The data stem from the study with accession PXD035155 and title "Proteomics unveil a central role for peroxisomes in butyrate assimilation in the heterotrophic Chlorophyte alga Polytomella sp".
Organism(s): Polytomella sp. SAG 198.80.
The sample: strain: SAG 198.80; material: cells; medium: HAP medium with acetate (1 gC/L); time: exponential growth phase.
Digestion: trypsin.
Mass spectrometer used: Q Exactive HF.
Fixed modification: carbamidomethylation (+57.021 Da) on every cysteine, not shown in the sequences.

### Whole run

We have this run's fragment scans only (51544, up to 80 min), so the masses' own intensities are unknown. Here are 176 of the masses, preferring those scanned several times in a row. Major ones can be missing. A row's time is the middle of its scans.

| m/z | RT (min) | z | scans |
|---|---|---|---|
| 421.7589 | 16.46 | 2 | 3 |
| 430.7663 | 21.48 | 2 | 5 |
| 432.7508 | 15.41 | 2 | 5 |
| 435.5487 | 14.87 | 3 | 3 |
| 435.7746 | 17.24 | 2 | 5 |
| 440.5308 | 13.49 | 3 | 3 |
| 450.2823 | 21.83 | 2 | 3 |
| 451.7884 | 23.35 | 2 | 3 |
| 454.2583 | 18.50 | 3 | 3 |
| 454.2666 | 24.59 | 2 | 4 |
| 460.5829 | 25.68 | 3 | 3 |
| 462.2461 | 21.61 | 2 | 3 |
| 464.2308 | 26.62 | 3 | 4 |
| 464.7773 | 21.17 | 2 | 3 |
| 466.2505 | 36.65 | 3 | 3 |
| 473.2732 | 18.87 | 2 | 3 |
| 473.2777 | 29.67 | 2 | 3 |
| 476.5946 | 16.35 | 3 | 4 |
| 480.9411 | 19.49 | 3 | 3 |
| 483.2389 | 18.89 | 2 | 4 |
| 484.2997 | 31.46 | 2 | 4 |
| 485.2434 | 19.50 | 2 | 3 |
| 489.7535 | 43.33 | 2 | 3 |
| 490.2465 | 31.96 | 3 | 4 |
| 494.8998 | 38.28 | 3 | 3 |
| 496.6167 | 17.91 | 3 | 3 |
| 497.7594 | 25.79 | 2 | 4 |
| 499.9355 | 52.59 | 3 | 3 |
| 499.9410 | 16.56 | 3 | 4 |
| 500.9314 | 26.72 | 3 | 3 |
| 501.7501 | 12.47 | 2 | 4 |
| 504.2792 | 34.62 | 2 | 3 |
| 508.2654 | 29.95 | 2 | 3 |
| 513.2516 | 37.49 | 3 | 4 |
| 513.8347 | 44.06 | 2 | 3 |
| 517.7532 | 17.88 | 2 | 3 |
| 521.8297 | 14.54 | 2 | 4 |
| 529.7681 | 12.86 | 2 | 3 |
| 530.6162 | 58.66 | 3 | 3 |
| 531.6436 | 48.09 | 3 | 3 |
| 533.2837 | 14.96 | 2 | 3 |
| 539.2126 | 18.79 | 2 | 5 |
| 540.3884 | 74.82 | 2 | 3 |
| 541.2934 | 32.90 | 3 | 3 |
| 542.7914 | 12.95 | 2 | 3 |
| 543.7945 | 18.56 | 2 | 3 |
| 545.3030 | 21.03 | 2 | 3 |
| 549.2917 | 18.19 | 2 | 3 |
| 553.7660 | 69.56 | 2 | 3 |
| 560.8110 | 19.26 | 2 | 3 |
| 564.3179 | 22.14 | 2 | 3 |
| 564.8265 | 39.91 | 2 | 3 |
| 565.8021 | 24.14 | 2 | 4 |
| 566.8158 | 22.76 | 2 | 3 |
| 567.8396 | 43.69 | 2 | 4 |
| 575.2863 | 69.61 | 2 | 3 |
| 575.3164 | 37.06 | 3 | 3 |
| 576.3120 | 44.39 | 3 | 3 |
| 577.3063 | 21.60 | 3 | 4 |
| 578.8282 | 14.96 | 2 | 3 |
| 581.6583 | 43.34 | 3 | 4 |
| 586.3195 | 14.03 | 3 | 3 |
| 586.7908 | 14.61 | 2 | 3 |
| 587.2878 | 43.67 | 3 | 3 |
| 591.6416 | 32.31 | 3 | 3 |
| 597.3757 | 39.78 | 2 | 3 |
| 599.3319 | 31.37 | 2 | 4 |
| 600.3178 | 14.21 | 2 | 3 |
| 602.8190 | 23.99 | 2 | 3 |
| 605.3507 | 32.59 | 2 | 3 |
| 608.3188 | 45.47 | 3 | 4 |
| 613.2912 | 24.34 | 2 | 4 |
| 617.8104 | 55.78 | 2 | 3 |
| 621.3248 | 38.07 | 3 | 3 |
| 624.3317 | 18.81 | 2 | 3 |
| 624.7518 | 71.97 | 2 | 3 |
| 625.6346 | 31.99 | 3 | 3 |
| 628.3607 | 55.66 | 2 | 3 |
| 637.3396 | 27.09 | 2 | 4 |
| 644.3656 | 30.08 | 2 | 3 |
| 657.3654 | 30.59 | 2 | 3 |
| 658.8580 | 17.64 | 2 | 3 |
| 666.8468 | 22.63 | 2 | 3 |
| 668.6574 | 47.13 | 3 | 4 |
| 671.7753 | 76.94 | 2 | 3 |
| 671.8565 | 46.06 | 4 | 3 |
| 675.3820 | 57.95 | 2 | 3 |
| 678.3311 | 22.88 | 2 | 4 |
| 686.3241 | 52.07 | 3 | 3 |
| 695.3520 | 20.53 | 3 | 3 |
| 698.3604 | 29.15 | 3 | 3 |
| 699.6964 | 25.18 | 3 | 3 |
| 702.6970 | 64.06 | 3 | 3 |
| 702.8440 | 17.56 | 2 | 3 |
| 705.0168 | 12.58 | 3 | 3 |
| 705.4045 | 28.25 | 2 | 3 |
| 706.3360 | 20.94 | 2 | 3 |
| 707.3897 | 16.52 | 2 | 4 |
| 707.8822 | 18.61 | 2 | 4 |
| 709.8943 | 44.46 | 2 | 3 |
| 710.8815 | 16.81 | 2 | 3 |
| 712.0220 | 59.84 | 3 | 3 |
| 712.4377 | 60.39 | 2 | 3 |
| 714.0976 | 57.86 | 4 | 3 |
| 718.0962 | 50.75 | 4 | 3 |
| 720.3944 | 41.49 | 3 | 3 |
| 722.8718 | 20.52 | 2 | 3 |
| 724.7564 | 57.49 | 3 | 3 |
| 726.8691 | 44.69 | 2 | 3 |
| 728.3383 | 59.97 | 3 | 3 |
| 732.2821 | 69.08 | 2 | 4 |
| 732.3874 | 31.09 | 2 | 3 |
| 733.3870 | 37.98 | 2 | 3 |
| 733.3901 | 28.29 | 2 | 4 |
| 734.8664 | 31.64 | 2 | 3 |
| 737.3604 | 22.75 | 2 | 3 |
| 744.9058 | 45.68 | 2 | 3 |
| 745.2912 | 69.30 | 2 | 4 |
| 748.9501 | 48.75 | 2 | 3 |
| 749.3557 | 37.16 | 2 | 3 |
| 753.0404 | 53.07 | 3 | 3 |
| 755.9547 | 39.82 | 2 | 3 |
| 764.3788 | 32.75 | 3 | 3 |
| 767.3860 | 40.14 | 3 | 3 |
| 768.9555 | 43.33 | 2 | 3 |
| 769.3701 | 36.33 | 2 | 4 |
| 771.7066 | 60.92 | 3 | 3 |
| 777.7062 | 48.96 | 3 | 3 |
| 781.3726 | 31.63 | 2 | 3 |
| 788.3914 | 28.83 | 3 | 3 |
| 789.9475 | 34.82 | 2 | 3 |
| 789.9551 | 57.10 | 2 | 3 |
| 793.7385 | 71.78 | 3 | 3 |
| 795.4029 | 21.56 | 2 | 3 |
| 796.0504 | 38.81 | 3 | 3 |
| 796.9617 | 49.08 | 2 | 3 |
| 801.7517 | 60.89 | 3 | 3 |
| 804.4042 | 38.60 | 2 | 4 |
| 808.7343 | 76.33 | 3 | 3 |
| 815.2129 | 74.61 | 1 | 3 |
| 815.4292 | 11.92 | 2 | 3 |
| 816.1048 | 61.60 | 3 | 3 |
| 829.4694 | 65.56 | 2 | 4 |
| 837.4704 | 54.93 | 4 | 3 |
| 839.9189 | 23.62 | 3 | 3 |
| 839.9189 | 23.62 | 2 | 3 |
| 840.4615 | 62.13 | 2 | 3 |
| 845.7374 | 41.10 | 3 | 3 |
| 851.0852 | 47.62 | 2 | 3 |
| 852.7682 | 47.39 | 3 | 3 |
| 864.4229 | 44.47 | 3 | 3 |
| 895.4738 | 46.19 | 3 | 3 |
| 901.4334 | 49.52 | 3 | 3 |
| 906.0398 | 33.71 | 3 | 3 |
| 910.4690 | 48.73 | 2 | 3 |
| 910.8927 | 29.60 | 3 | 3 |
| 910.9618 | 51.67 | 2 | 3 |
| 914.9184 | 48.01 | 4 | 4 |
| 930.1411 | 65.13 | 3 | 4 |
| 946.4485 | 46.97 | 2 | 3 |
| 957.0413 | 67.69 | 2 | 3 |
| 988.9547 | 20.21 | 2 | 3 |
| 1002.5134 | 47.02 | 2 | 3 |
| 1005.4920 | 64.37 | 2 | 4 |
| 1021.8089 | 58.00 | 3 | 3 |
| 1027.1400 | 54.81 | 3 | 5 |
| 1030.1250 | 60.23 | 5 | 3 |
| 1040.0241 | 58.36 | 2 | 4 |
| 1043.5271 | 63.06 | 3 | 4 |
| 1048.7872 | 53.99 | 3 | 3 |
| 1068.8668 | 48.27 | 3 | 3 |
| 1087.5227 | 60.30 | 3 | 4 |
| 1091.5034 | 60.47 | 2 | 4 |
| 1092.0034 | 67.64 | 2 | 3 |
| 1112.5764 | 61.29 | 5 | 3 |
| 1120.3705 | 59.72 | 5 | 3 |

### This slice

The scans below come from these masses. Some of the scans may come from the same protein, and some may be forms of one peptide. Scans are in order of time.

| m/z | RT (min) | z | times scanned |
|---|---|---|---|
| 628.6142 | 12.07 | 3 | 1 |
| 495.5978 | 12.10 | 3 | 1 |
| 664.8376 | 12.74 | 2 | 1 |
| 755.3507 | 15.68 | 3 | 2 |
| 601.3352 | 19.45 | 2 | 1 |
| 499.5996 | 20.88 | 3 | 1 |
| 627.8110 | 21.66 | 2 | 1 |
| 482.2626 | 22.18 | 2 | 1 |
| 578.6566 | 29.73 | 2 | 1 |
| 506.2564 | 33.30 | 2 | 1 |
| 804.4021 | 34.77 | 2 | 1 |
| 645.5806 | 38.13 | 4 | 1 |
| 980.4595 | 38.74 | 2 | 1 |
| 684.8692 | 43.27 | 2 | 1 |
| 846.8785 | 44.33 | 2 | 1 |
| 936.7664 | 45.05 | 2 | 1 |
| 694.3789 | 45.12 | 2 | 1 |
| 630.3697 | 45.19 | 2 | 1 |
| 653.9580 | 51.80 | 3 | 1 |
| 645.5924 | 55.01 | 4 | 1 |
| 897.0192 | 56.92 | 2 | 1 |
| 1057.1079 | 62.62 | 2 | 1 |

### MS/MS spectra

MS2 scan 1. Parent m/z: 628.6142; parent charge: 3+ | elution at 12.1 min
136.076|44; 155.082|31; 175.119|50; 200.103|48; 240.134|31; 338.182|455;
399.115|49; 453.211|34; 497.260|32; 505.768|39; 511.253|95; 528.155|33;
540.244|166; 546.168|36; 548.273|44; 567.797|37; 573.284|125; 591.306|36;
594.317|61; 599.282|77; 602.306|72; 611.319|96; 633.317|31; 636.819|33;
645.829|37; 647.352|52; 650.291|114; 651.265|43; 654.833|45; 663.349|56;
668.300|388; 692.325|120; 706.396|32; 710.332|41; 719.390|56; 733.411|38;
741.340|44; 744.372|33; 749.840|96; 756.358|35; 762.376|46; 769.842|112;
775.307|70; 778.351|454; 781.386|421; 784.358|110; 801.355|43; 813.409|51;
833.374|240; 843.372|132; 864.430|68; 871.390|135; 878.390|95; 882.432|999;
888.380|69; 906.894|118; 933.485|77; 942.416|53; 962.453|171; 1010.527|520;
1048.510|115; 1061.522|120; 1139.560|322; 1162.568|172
Candidate peptides: {"AGAEGDDEEKTLQSDYR": 0.99}
Protein: Uncharacterized protein (PPAR00522_LOCUS8888, A0A7S0UUQ3, Polytomella parva)
Labelled peaks:
136.076	imm(Y)
175.119	y(1)
200.103	b(3)
338.182	y(2)
453.211	y(3)
497.260	y(8)-NH3++
505.768	y(8)++
540.244	y(4)
650.291	y(5)-H2O
668.300	y(5)
692.325	y(11)++
749.840	y(12)++
769.842	y(13)-NH3++
778.351	y(13)++
781.386	y(6)
864.430	y(7)-H2O
878.390	y(15)++
882.432	y(7)
906.894	y(16)++
942.416	prec++
1010.527	y(8)
1139.560	y(9)

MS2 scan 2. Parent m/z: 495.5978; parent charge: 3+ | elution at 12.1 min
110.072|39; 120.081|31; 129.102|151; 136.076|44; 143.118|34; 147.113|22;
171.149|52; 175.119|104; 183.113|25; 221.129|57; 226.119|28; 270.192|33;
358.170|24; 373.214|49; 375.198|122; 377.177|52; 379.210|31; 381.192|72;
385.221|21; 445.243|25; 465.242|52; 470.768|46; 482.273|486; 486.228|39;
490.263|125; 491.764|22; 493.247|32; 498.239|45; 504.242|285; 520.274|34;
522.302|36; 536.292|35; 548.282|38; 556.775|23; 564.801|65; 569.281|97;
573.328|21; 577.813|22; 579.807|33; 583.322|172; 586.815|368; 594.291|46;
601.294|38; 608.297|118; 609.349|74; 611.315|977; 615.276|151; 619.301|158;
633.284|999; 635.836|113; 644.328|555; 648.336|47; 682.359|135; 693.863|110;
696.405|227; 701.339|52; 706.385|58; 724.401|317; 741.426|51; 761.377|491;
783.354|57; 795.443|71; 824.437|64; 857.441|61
Candidate peptides: {"RIPDELKEEAER": 0.99}
Protein: Proteasome subunit alpha type-3 (PPAR00522_LOCUS13805, A0A7S0YIX0, Polytomella parva)
Labelled peaks:
175.119	y(1)
270.192	b(2)
358.170	y(3)-NH3
375.198	y(3)
381.192	y(6)++
465.242	b(4)-NH3
482.273	b(4)
486.228	y(4)-H2O
493.247	y(8)-H2O++
504.242	y(4)
583.322	a(5)
594.291	b(5)-NH3
608.297	y(10)++
611.315	b(5)
615.276	y(5)-H2O
633.284	y(5)
696.405	a(6)
706.385	b(6)-H2O
724.401	b(6)
761.377	y(6)
857.441	y(7)-NH3

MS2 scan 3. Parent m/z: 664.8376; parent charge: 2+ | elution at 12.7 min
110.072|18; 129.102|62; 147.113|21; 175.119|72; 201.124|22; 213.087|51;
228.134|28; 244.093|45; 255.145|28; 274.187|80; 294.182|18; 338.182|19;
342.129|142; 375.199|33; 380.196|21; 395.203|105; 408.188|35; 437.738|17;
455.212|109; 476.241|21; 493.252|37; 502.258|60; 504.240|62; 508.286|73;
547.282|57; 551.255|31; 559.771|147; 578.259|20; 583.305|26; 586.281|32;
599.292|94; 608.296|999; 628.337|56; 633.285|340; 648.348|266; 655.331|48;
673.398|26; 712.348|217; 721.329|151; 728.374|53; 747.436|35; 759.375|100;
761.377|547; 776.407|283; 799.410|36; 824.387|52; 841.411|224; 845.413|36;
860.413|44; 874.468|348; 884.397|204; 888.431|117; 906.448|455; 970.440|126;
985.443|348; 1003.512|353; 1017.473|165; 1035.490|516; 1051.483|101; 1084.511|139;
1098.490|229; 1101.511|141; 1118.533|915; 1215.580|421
Relative to scan 2, the neutral mass is about 156.11 Da lighter. Shared peaks include scan 2's y(1), y(3), y(4), y(5), y(6) and y(10)++. Moved by the same mass: scan 2's b(5) to 455.212 (b(4) here).
Candidate peptides: {"IPDELKEEAER": 0.99}
Protein: Proteasome subunit alpha type-3 (PPAR00522_LOCUS13805, A0A7S0YIX0, Polytomella parva)
Labelled peaks:
175.119	y(1)
213.087	int PD
342.129	int PDE
375.199	y(3)
437.738	y(7)++
455.212	b(4)
493.252	y(8)-H2O++
502.258	y(8)++
504.240	y(4)
551.255	y(9)-NH3++
559.771	y(9)++
583.305	int PDELK
599.292	y(10)-H2O++
608.296	y(10)++
633.285	y(5)
761.377	y(6)
874.468	y(7)
1003.512	y(8)
1101.511	y(9)-NH3
1118.533	y(9)
1215.580	y(10)
Another precursor seems to contribute: AGVEEQGM[Oxidation]IGYR, charge 2, m/z 663.31; its peaks: b(3) 228.134, y(2) 338.182, y(3) 395.203, y(4) 508.286, y(6) 712.348, y(9) 1098.490

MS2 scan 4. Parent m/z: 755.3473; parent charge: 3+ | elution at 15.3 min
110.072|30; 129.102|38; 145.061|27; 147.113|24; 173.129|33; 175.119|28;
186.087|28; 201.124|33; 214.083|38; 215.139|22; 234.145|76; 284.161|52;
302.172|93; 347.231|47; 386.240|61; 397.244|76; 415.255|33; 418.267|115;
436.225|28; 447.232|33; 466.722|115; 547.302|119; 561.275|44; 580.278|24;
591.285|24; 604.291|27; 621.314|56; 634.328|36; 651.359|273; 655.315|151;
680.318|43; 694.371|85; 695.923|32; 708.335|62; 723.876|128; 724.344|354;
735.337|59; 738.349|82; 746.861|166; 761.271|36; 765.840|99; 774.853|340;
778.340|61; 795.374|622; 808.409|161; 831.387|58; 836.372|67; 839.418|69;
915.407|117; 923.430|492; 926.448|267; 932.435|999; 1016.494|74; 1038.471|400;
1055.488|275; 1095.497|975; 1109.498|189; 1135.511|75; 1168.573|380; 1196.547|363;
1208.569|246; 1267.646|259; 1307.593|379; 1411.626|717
Candidate peptides: {"GSSGQANIHSQSADDNFEALSK picked at isotope +1": 0.90, "GSSGQAN[Deamidated]IHSQSADDNFEALSK": 0.05}
The extra dalton could be deamidation or an isotope peak.
Protein: Clp R domain-containing protein (PPAR00522_LOCUS7673, A0A7S0V0Q9, Polytomella parva)
Labelled peaks (first sequence):
110.072	imm(H)
129.102	y(1)-H2O
145.061	b(2)
147.113	y(1)
201.124	y(4)-NH3++
214.083	b(3)-H2O
234.145	y(2)
347.231	y(3)
418.267	y(4)
547.302	y(5)
694.371	y(6)
765.840	y(14)-H2O++
774.853	y(14)++
808.409	y(7)
831.387	y(15)++
915.407	y(17)-NH3++
923.430	y(8)
1038.471	y(9)
1109.498	y(10)
1196.547	y(11)
1307.593	y(12)-NH3
1411.626	y(13)

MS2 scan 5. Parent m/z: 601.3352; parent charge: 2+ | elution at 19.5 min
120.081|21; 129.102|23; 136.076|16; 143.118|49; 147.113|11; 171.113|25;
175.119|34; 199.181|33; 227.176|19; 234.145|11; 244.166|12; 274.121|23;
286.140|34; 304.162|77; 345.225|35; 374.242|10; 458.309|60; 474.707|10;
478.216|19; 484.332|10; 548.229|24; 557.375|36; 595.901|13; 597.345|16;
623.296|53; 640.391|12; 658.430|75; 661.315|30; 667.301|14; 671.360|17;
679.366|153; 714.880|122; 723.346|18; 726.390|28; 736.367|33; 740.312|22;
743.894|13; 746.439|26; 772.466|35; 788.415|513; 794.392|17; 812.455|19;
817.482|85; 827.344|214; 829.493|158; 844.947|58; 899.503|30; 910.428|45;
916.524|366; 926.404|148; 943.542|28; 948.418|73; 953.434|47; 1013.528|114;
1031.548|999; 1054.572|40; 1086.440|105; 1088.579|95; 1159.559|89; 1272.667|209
Candidate peptides: {"AVDSGNTVIGLR": 0.99}
Protein: Proteasome subunit alpha type-3 (PPAR00522_LOCUS13805, A0A7S0YIX0, Polytomella parva)
Labelled peaks:
143.118	a(2)
171.113	b(2)
175.119	y(1)
286.140	b(3)
345.225	y(3)
458.309	y(4)
557.375	y(5)
658.430	y(6)
772.466	y(7)
812.455	y(8)-NH3
829.493	y(8)
899.503	y(9)-NH3
916.524	y(9)
1031.548	y(10)

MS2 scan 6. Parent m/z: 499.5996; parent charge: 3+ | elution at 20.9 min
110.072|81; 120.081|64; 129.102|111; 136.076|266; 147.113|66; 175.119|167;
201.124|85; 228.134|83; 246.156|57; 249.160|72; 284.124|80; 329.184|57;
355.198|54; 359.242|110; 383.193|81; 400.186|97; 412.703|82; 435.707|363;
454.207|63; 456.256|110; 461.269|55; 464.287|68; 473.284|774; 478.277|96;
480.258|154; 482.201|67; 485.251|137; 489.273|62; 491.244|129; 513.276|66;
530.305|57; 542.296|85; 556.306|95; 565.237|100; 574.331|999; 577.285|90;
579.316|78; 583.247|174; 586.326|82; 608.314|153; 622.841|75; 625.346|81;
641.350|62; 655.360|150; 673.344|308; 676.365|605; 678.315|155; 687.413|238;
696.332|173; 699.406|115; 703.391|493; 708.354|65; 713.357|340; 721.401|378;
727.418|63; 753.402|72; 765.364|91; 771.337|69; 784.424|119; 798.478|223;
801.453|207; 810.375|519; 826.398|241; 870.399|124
Candidate peptides: {"SEQHTLNLTNLAR": 0.99}
Protein: Aspartate/glutamate/uridylate kinase domain-containing protein (PPAR00522_LOCUS15397, A0A7S0VA30, Polytomella parva)
Labelled peaks:
110.072	imm(H)
175.119	y(1)
246.156	y(2)
329.184	int TLN
359.242	y(3)
454.207	a(4)
456.256	y(4)-NH3
473.284	y(4)
480.258	int QHTL
482.201	b(4)
565.237	b(5)-H2O
574.331	y(5)
583.247	b(5)
678.315	b(6)-H2O
687.413	y(6)
696.332	b(6)
801.453	y(7)
810.375	b(7)

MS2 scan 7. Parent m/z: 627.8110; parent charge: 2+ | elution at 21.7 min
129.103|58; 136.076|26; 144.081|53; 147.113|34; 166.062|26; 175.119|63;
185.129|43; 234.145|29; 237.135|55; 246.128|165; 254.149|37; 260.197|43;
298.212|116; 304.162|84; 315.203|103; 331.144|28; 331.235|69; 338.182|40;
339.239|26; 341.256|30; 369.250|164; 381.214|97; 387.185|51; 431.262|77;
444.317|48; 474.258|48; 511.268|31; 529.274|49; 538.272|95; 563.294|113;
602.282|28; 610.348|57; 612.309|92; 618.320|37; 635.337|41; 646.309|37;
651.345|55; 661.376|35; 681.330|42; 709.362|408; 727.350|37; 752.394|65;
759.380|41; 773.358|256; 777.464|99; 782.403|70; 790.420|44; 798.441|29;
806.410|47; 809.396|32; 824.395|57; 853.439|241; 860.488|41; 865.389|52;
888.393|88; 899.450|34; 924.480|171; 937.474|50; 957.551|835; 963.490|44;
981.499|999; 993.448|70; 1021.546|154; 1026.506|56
Candidate peptides: {"CIGATTLAEYR": 0.99}
Protein: Clp R domain-containing protein (PPAR00522_LOCUS7673, A0A7S0V0Q9, Polytomella parva)
Labelled peaks:
136.076	imm(Y)
175.119	y(1)
246.128	a(2)
331.144	b(3)
338.182	y(2)
651.345	y(5)
752.394	y(6)
853.439	y(7)
924.480	y(8)
963.490	y(9)-H2O
981.499	y(9)

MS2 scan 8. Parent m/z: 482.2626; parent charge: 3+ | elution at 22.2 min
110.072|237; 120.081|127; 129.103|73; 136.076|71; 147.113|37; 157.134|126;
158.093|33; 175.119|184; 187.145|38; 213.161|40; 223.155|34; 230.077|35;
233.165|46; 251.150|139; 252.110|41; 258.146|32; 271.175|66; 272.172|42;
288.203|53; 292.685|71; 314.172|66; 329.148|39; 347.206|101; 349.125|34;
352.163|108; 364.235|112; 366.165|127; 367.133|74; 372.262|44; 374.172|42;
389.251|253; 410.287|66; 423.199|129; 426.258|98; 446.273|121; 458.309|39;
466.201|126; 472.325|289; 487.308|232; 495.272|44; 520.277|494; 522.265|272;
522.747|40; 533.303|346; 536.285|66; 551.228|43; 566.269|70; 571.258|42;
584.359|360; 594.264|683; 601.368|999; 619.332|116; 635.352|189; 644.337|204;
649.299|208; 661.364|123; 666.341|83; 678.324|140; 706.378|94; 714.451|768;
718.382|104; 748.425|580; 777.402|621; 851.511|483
Candidate peptides: {"VDHAVLFQSVTAR picked at isotope +2": 0.99}
Protein: Bacterial surface antigen (D15) domain-containing protein (PPAR00522_LOCUS9317, A0A7S0UV98, Polytomella parva)
Labelled peaks:
110.072	imm(H)
120.081	imm(F)
158.093	y(1)-NH3
175.119	y(1)
347.206	y(3)
352.163	b(3)
423.199	b(4)
446.273	y(4)
522.265	b(5)
533.303	y(5)
635.352	b(6)
644.337	y(6)-NH3
661.364	y(6)

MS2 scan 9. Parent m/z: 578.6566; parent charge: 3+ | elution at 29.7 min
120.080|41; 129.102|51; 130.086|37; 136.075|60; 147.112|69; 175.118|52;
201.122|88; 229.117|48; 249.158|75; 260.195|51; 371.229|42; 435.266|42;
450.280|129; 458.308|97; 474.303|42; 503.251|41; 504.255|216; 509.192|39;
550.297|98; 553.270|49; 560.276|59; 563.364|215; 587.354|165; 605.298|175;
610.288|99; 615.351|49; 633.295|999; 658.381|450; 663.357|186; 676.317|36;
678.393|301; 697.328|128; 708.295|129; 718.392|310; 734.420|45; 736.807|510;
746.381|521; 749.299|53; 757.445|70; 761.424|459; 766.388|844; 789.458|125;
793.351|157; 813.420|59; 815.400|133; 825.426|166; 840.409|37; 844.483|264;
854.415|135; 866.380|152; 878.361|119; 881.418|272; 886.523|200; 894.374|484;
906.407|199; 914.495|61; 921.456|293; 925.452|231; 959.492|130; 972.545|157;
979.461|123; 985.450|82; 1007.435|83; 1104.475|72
Candidate peptides: {"VVGQHAAVQSVAEAVLR": 0.99}
Protein: Clp R domain-containing protein (PPAR00522_LOCUS7673, A0A7S0V0Q9, Polytomella parva)
Labelled peaks:
175.118	y(1)
458.308	y(4)
504.255	b(5)-NH3
587.354	y(5)
658.381	y(6)
663.357	b(7)
757.445	y(7)
844.483	y(8)
959.492	b(10)-H2O
972.545	y(9)

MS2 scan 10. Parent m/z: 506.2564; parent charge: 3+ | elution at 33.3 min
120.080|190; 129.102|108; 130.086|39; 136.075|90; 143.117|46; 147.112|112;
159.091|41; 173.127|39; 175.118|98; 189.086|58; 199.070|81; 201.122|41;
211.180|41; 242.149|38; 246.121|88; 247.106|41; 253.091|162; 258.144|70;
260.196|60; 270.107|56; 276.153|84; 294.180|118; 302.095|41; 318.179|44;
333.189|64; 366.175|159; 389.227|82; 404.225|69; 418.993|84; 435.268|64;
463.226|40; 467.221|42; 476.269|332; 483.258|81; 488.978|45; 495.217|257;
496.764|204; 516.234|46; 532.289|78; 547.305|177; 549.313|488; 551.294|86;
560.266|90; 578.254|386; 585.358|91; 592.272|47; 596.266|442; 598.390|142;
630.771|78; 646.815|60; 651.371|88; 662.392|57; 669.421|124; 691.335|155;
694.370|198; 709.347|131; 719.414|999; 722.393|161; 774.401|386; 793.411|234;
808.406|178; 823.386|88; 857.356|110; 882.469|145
Candidate peptides: {"DHLETLNFASLEK": 0.99}
Protein: Uncharacterized protein (PPAR00522_LOCUS7130, A0A7S0UW77, Polytomella parva)
Labelled peaks:
120.080	imm(F)
129.102	y(1)-H2O
130.086	y(1)-NH3
147.112	y(1)
253.091	b(2)
258.144	y(2)-H2O
276.153	y(2)
366.175	b(3)
467.221	a(4)
476.269	y(4)
495.217	b(4)
547.305	y(5)
578.254	b(5)-H2O
596.266	b(5)
691.335	b(6)-H2O
694.370	y(6)
709.347	b(6)
808.406	y(7)
823.386	b(7)

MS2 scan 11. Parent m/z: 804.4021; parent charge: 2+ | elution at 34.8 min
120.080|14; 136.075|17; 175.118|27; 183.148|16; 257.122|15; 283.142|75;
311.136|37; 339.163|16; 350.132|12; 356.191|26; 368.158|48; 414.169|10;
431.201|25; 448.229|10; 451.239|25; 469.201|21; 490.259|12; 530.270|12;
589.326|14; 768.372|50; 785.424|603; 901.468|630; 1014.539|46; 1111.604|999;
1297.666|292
Candidate peptides: {"FYGEPIPSQVLSDR": 0.99}
Protein: Proteasome subunit alpha type-3 (PPAR00522_LOCUS13805, A0A7S0YIX0, Polytomella parva)
Labelled peaks:
120.080	imm(F)
136.075	imm(Y)
175.118	y(1)
283.142	a(2)
311.136	b(2)
350.132	int YGE
368.158	b(3)
451.239	y(8)++
490.259	y(4)
589.326	y(5)
901.468	y(8)
1111.604	y(10)
1297.666	y(12)

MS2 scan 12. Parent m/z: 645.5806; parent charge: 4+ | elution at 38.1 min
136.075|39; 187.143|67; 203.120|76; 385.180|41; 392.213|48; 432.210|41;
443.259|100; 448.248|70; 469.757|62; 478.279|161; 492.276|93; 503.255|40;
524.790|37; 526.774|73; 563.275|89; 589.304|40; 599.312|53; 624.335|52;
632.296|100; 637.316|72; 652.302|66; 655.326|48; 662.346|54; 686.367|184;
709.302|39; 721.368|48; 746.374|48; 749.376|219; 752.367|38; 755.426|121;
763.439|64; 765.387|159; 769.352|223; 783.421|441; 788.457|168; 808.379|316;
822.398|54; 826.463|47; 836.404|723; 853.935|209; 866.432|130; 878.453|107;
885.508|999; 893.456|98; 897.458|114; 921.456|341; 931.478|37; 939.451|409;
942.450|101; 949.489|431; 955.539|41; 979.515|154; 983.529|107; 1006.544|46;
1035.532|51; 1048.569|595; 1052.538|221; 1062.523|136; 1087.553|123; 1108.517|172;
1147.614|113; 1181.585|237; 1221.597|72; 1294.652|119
Candidate peptides: {"MVIANSEKPDSIIEIGIHEAQER": 0.90}
Protein: Aspartate/glutamate/uridylate kinase domain-containing protein (PPAR00522_LOCUS15397, A0A7S0VA30, Polytomella parva)
Labelled peaks:
203.120	a(2)
385.180	y(6)++
432.210	y(3)
503.255	y(4)
526.774	y(9)++
632.296	y(5)
655.326	y(17)+++
769.352	y(6)
853.935	y(15)++
897.458	b(17)-NH3++
921.456	y(8)-H2O
939.451	y(8)
1052.538	y(9)
1181.585	y(10)
1294.652	y(11)

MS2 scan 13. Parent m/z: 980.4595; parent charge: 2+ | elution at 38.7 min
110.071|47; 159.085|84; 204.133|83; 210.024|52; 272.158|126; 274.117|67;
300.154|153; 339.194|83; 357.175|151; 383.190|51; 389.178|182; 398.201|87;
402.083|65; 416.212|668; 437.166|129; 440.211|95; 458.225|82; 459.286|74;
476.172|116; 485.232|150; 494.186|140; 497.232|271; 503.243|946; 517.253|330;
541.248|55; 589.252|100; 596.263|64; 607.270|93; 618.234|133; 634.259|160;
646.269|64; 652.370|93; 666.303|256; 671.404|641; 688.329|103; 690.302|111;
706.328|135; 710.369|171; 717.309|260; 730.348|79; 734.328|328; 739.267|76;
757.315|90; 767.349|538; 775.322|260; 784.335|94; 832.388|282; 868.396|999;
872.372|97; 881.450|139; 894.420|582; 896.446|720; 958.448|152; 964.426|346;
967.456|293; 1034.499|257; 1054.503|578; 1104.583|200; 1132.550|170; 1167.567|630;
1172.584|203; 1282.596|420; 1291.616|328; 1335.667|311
Candidate peptides: {"[Acetyl]-SGIGTGYDLSVTTYSPDGK": 0.99}
Protein: Proteasome subunit alpha type-3 (PPAR00522_LOCUS13805, A0A7S0YIX0, Polytomella parva)
Labelled peaks:
204.133	y(2)
272.158	a(3)
300.154	b(3)
357.175	b(4)
398.201	y(4)-H2O
416.212	y(4)
437.166	int TGYD
440.211	b(5)-H2O
458.225	b(5)
485.232	y(5)-H2O
497.232	b(6)-H2O
503.243	y(5)
666.303	y(6)
767.349	y(7)
775.322	b(8)-H2O
868.396	y(8)
967.456	y(9)
1054.503	y(10)
1167.567	y(11)
1282.596	y(12)

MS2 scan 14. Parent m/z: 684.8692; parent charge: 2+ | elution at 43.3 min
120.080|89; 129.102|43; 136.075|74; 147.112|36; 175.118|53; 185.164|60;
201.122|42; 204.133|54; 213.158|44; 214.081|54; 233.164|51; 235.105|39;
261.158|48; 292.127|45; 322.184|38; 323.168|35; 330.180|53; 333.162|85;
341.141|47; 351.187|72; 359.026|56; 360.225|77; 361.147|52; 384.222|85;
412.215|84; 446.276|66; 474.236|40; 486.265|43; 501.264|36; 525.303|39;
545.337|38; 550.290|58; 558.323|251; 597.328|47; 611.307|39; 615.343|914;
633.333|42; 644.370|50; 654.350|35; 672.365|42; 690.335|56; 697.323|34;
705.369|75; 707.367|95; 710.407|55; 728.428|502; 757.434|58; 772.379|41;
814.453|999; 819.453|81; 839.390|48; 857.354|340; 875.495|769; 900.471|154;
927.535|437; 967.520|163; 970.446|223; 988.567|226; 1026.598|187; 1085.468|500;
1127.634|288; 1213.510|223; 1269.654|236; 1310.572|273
Candidate peptides: {"GSSFLFLGPTGVGK picked at isotope +2": 0.99}
Protein: Clp R domain-containing protein (PPAR00522_LOCUS7673, A0A7S0V0Q9, Polytomella parva)
Labelled peaks:
120.080	imm(F)
129.102	y(1)-H2O
147.112	y(1)
204.133	y(2)
214.081	b(3)-H2O
360.225	y(4)
361.147	b(4)-H2O
412.215	int PTGVG
474.236	b(5)-H2O
558.323	y(6)
597.328	y(7)-H2O
615.343	y(7)
728.428	y(8)
875.495	y(9)

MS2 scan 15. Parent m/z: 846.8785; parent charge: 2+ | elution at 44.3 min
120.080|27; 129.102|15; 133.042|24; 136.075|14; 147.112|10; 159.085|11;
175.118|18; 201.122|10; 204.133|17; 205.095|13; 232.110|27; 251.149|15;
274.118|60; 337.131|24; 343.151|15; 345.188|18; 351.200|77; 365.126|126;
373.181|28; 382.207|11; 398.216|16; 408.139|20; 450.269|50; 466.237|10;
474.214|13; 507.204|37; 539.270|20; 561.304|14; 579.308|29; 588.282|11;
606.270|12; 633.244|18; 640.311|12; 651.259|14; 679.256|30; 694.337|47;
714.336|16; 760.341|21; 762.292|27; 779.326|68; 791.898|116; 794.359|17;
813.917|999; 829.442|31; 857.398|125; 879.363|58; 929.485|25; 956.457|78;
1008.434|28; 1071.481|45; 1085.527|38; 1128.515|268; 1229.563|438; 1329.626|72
Candidate peptides: {"FGCVTGDVYDEVFGK": 0.99}
Protein: Uncharacterized protein (PPAR00522_LOCUS7130, A0A7S0UW77, Polytomella parva)
Labelled peaks:
120.080	imm(F)
129.102	y(1)-H2O
133.042	imm(C(cam))
136.075	imm(Y)
147.112	y(1)
201.122	int VT
204.133	y(2)
205.095	b(2)
337.131	a(3)
351.200	y(3)
365.126	b(3)
408.139	int YDE
450.269	y(4)
507.204	int VYDE
561.304	y(5)-H2O
579.308	y(5)
606.270	y(11)-H2O++
694.337	y(6)
857.398	y(7)
956.457	y(8)
1071.481	y(9)
1128.515	y(10)
1229.563	y(11)

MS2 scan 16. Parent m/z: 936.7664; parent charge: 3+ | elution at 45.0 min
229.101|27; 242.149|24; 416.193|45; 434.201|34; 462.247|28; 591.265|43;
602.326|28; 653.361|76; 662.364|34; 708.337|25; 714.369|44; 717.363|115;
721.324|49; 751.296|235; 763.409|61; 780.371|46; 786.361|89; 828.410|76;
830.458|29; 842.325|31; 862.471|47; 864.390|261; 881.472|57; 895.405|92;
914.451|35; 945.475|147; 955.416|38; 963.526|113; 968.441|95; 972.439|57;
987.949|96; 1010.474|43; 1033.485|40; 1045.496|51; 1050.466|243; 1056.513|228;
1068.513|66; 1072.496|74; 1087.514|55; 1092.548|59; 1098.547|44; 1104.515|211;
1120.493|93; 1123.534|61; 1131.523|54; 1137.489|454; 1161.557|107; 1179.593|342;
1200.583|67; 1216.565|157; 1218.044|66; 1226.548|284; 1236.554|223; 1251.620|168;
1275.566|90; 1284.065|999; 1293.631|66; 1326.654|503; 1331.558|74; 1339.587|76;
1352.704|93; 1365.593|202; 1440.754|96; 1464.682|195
Candidate peptides: {"IQDEDNTRPFQVEVSWICEETGR": 0.99}
Protein: Proteasome subunit alpha type-3 (PPAR00522_LOCUS13805, A0A7S0YIX0, Polytomella parva)
Labelled peaks:
242.149	b(2)
591.265	y(5)
751.296	y(6)
864.390	y(7)
955.416	b(8)-NH3
972.439	b(8)
1050.466	y(8)
1104.515	y(18)++
1137.489	y(9)
1216.565	b(10)
1218.044	y(20)-NH3++
1226.548	y(20)++
1236.554	y(10)
1275.566	y(21)-NH3++
1284.065	y(21)++
1339.587	y(22)-NH3++
1365.593	y(11)
1464.682	y(12)
Another precursor seems to contribute: FGTQIFSETVTTVDLSK, charge 2, m/z 936.98; its peaks: b(4) 434.201, y(6) 662.364, y(7) 763.409, y(9) 963.526, y(11) 1179.593

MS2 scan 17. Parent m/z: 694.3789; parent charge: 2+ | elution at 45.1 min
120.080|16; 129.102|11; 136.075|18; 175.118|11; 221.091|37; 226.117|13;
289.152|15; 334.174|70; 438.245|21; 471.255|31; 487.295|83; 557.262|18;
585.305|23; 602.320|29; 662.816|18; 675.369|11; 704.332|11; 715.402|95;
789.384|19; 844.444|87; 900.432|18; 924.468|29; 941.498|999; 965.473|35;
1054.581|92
Candidate peptides: {"YGLLPEIDAQLR": 0.99}
Protein: Clp R domain-containing protein (PPAR00522_LOCUS7673, A0A7S0V0Q9, Polytomella parva)
Labelled peaks:
136.075	imm(Y)
175.118	y(1)
221.091	b(2)
334.174	b(3)
471.255	y(8)++
487.295	y(4)
602.320	y(5)
715.402	y(6)
844.444	y(7)
924.468	y(8)-NH3
941.498	y(8)
1054.581	y(9)

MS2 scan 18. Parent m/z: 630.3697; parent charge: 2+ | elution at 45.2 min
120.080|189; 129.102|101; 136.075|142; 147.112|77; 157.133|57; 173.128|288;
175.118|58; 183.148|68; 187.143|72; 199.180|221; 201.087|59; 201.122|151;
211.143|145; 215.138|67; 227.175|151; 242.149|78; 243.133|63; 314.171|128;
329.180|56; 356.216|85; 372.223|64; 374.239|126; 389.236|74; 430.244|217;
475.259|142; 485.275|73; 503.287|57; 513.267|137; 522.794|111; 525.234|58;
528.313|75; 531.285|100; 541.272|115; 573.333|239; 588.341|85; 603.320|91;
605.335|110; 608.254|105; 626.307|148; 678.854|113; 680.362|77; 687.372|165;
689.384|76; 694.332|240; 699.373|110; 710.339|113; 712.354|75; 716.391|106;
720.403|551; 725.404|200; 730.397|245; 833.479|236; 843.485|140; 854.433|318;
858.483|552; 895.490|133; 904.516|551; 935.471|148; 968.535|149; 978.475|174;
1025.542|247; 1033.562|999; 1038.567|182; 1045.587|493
Candidate peptides: {"ILEALFAQAVGK": 0.99}
Protein: Uncharacterized protein (PPAR00522_LOCUS17329, A0A7S0VIR1, Polytomella parva)
Labelled peaks:
120.080	imm(F)
129.102	y(1)-H2O
147.112	y(1)
199.180	a(2)
227.175	b(2)
314.171	int LEA
356.216	b(3)
374.239	y(4)
485.275	y(5)-NH3
573.333	y(6)
720.403	y(7)
833.479	y(8)
904.516	y(9)
1033.562	y(10)

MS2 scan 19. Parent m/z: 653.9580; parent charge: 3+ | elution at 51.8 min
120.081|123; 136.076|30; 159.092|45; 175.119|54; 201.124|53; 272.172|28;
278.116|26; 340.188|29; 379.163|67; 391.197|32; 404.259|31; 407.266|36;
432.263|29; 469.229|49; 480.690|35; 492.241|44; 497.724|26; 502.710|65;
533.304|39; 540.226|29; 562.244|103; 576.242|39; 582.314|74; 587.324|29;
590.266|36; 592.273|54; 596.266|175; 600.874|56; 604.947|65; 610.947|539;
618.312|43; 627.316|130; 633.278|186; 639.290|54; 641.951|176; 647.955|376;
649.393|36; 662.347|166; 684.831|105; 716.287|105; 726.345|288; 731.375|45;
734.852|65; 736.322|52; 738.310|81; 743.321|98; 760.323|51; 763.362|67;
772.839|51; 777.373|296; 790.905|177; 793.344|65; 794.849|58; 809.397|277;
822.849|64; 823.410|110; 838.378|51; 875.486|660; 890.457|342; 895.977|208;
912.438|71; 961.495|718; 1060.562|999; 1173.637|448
Candidate peptides: unassigned

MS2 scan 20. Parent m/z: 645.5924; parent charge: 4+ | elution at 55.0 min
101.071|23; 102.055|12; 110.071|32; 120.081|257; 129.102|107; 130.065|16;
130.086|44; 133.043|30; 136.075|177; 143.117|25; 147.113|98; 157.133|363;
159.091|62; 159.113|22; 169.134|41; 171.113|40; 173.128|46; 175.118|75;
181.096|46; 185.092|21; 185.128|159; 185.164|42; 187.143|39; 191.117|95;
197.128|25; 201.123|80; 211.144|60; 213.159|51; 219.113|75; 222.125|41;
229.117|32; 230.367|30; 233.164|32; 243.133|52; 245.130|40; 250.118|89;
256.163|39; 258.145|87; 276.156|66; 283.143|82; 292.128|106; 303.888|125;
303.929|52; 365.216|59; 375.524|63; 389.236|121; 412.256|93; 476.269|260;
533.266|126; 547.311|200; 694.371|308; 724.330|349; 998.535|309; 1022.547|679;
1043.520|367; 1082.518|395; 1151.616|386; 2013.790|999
Compared with scan 10, this peptide measures about 1062.59 Da heavier. The peaks in common include scan 10's y(1), y(2), y(4), y(5) and y(6).
Candidate peptides: {"ALAFYQQLKDHLETLNFASLEK": 0.90}
Protein: Uncharacterized protein (PPAR00522_LOCUS7130, A0A7S0UW77, Polytomella parva)
Labelled peaks:
101.071	imm(Q)
102.055	imm(E)
110.071	imm(H)
120.081	imm(F)
129.102	y(1)-H2O
130.086	y(1)-NH3
136.075	imm(Y)
147.113	y(1)
157.133	a(2)
173.128	int SL-CO
185.128	b(2)
191.117	int AF-CO
201.123	int SL
219.113	int AF
243.133	int LE
256.163	b(3)
258.145	y(2)-H2O
276.156	y(2)
292.128	int YQ
389.236	y(3)
476.269	y(4)
533.266	int YQQL
547.311	y(5)
694.371	y(6)
998.535	y(17)-H2O++
1022.547	y(9)
1151.616	y(10)

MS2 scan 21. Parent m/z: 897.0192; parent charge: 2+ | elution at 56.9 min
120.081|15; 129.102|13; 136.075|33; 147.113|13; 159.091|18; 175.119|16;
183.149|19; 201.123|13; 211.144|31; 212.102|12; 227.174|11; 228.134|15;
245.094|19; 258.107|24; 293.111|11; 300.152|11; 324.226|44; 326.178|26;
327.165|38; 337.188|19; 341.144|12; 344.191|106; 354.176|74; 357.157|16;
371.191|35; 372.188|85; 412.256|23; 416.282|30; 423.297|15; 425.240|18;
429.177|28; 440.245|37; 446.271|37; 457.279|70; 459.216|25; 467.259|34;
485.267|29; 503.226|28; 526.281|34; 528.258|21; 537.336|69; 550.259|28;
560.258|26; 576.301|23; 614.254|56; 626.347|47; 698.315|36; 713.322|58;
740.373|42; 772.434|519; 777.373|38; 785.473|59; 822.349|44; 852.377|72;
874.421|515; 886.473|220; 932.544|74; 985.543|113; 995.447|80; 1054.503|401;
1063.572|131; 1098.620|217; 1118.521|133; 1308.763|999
Candidate peptides: {"GGSGLLPLLVNPCVGLVK": 0.90}
Protein: W2 domain-containing protein (PPAR00522_LOCUS9897, A0A7S0YJE4, Polytomella parva)
Labelled peaks:
129.102	y(1)-H2O
147.113	y(1)
183.149	int LP-CO
211.144	int LP
212.102	int NP
227.174	int LL
324.226	int LLP
344.191	a(5)
354.176	b(5)-H2O
357.157	int PCV
372.188	b(5)
416.282	y(4)
467.259	b(6)-H2O
485.267	b(6)
537.336	int PLLVN
772.434	y(7)
886.473	y(8)
985.543	y(9)
1098.620	y(10)
1308.763	y(12)

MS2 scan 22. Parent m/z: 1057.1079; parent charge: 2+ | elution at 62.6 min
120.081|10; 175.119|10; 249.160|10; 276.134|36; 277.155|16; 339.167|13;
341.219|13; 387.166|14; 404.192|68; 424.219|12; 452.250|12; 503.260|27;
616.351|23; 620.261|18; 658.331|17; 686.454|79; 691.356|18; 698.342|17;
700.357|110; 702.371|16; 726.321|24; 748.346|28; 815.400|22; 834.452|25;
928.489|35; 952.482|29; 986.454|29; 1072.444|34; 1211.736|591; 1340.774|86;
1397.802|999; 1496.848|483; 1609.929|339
Candidate peptides: {"FQQVLVGEPTVLDTIAILR picked at isotope +1": 0.99}
Protein: Clp R domain-containing protein (PPAR00522_LOCUS7673, A0A7S0V0Q9, Polytomella parva)
Labelled peaks:
120.081	imm(F)
175.119	y(1)
276.134	b(2)
341.219	int QVL
387.166	b(3)-NH3
404.192	b(3)
503.260	b(4)
616.351	b(5)
686.454	y(6)
1211.736	y(11)
1340.774	y(12)
1397.802	y(13)
1496.848	y(14)
1609.929	y(15)

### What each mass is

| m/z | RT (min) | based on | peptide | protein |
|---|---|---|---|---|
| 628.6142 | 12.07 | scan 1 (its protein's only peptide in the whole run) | AGAEGDDEEKTLQSDYR | Uncharacterized protein (A0A7S0UUQ3) (rests on one peptide) |
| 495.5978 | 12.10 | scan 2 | RIPDELKEEAER | Proteasome subunit alpha type-3 (A0A7S0YIX0) |
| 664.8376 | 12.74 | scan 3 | IPDELKEEAER | Proteasome subunit alpha type-3 (A0A7S0YIX0) |
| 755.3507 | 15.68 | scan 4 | GSSGQANIHSQSADDNFEALSK picked at isotope +1 | Clp R domain-containing protein (A0A7S0V0Q9) |
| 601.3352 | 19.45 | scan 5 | AVDSGNTVIGLR | Proteasome subunit alpha type-3 (A0A7S0YIX0) |
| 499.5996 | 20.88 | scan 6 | SEQHTLNLTNLAR | Aspartate/glutamate/uridylate kinase domain-containing protein (A0A7S0VA30) |
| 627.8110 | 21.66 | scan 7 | CIGATTLAEYR | Clp R domain-containing protein (A0A7S0V0Q9) |
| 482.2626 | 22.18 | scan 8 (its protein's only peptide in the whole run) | VDHAVLFQSVTAR picked at isotope +2 | Bacterial surface antigen (D15) domain-containing protein (A0A7S0UV98) (rests on one peptide) |
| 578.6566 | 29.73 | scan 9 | VVGQHAAVQSVAEAVLR | Clp R domain-containing protein (A0A7S0V0Q9) |
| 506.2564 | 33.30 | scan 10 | DHLETLNFASLEK | Uncharacterized protein (A0A7S0UW77) |
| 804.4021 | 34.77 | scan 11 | FYGEPIPSQVLSDR | Proteasome subunit alpha type-3 (A0A7S0YIX0) |
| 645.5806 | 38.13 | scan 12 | MVIANSEKPDSIIEIGIHEAQER | Aspartate/glutamate/uridylate kinase domain-containing protein (A0A7S0VA30) |
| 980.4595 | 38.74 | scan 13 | [Acetyl]-SGIGTGYDLSVTTYSPDGK | Proteasome subunit alpha type-3 (A0A7S0YIX0) |
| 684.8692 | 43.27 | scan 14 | GSSFLFLGPTGVGK picked at isotope +2 | Clp R domain-containing protein (A0A7S0V0Q9) |
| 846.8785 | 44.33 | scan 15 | FGCVTGDVYDEVFGK | Uncharacterized protein (A0A7S0UW77) |
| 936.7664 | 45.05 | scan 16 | IQDEDNTRPFQVEVSWICEETGR | Proteasome subunit alpha type-3 (A0A7S0YIX0) |
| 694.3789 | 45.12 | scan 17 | YGLLPEIDAQLR | Clp R domain-containing protein (A0A7S0V0Q9) |
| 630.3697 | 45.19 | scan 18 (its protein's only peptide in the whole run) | ILEALFAQAVGK | Uncharacterized protein (A0A7S0VIR1) (rests on one peptide) |
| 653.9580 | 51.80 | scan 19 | unlabelled | - |
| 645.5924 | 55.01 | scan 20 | ALAFYQQLKDHLETLNFASLEK | Uncharacterized protein (A0A7S0UW77) |
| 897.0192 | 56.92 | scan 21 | GGSGLLPLLVNPCVGLVK | W2 domain-containing protein (A0A7S0YJE4) |
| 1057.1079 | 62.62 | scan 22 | FQQVLVGEPTVLDTIAILR picked at isotope +1 | Clp R domain-containing protein (A0A7S0V0Q9) |

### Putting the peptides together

- Scans 2, 3, 5, 11, 13 and 16: 6 peptides of Proteasome subunit alpha type-3 (PPAR00522_LOCUS13805, A0A7S0YIX0, Polytomella parva). These scans cover residues 2-20, 30-41, 102-115, 201-223 and 227-238 of its 251 residues.
- Scans 4, 7, 9, 14, 17 and 22: 6 peptides of Clp R domain-containing protein (PPAR00522_LOCUS7673, A0A7S0V0Q9, Polytomella parva). These scans cover residues 150-171, 316-326, 339-357, 509-520, 575-591 and 602-615 of its 644 residues.
- Scans 6 and 12: 2 peptides of Aspartate/glutamate/uridylate kinase domain-containing protein (PPAR00522_LOCUS15397, A0A7S0VA30, Polytomella parva). These scans cover residues 42-54 and 258-280 of its 291 residues.
- Scans 10, 15 and 20: 3 peptides of Uncharacterized protein (PPAR00522_LOCUS7130, A0A7S0UW77, Polytomella parva). These scans cover residues 74-110 of its 196 residues.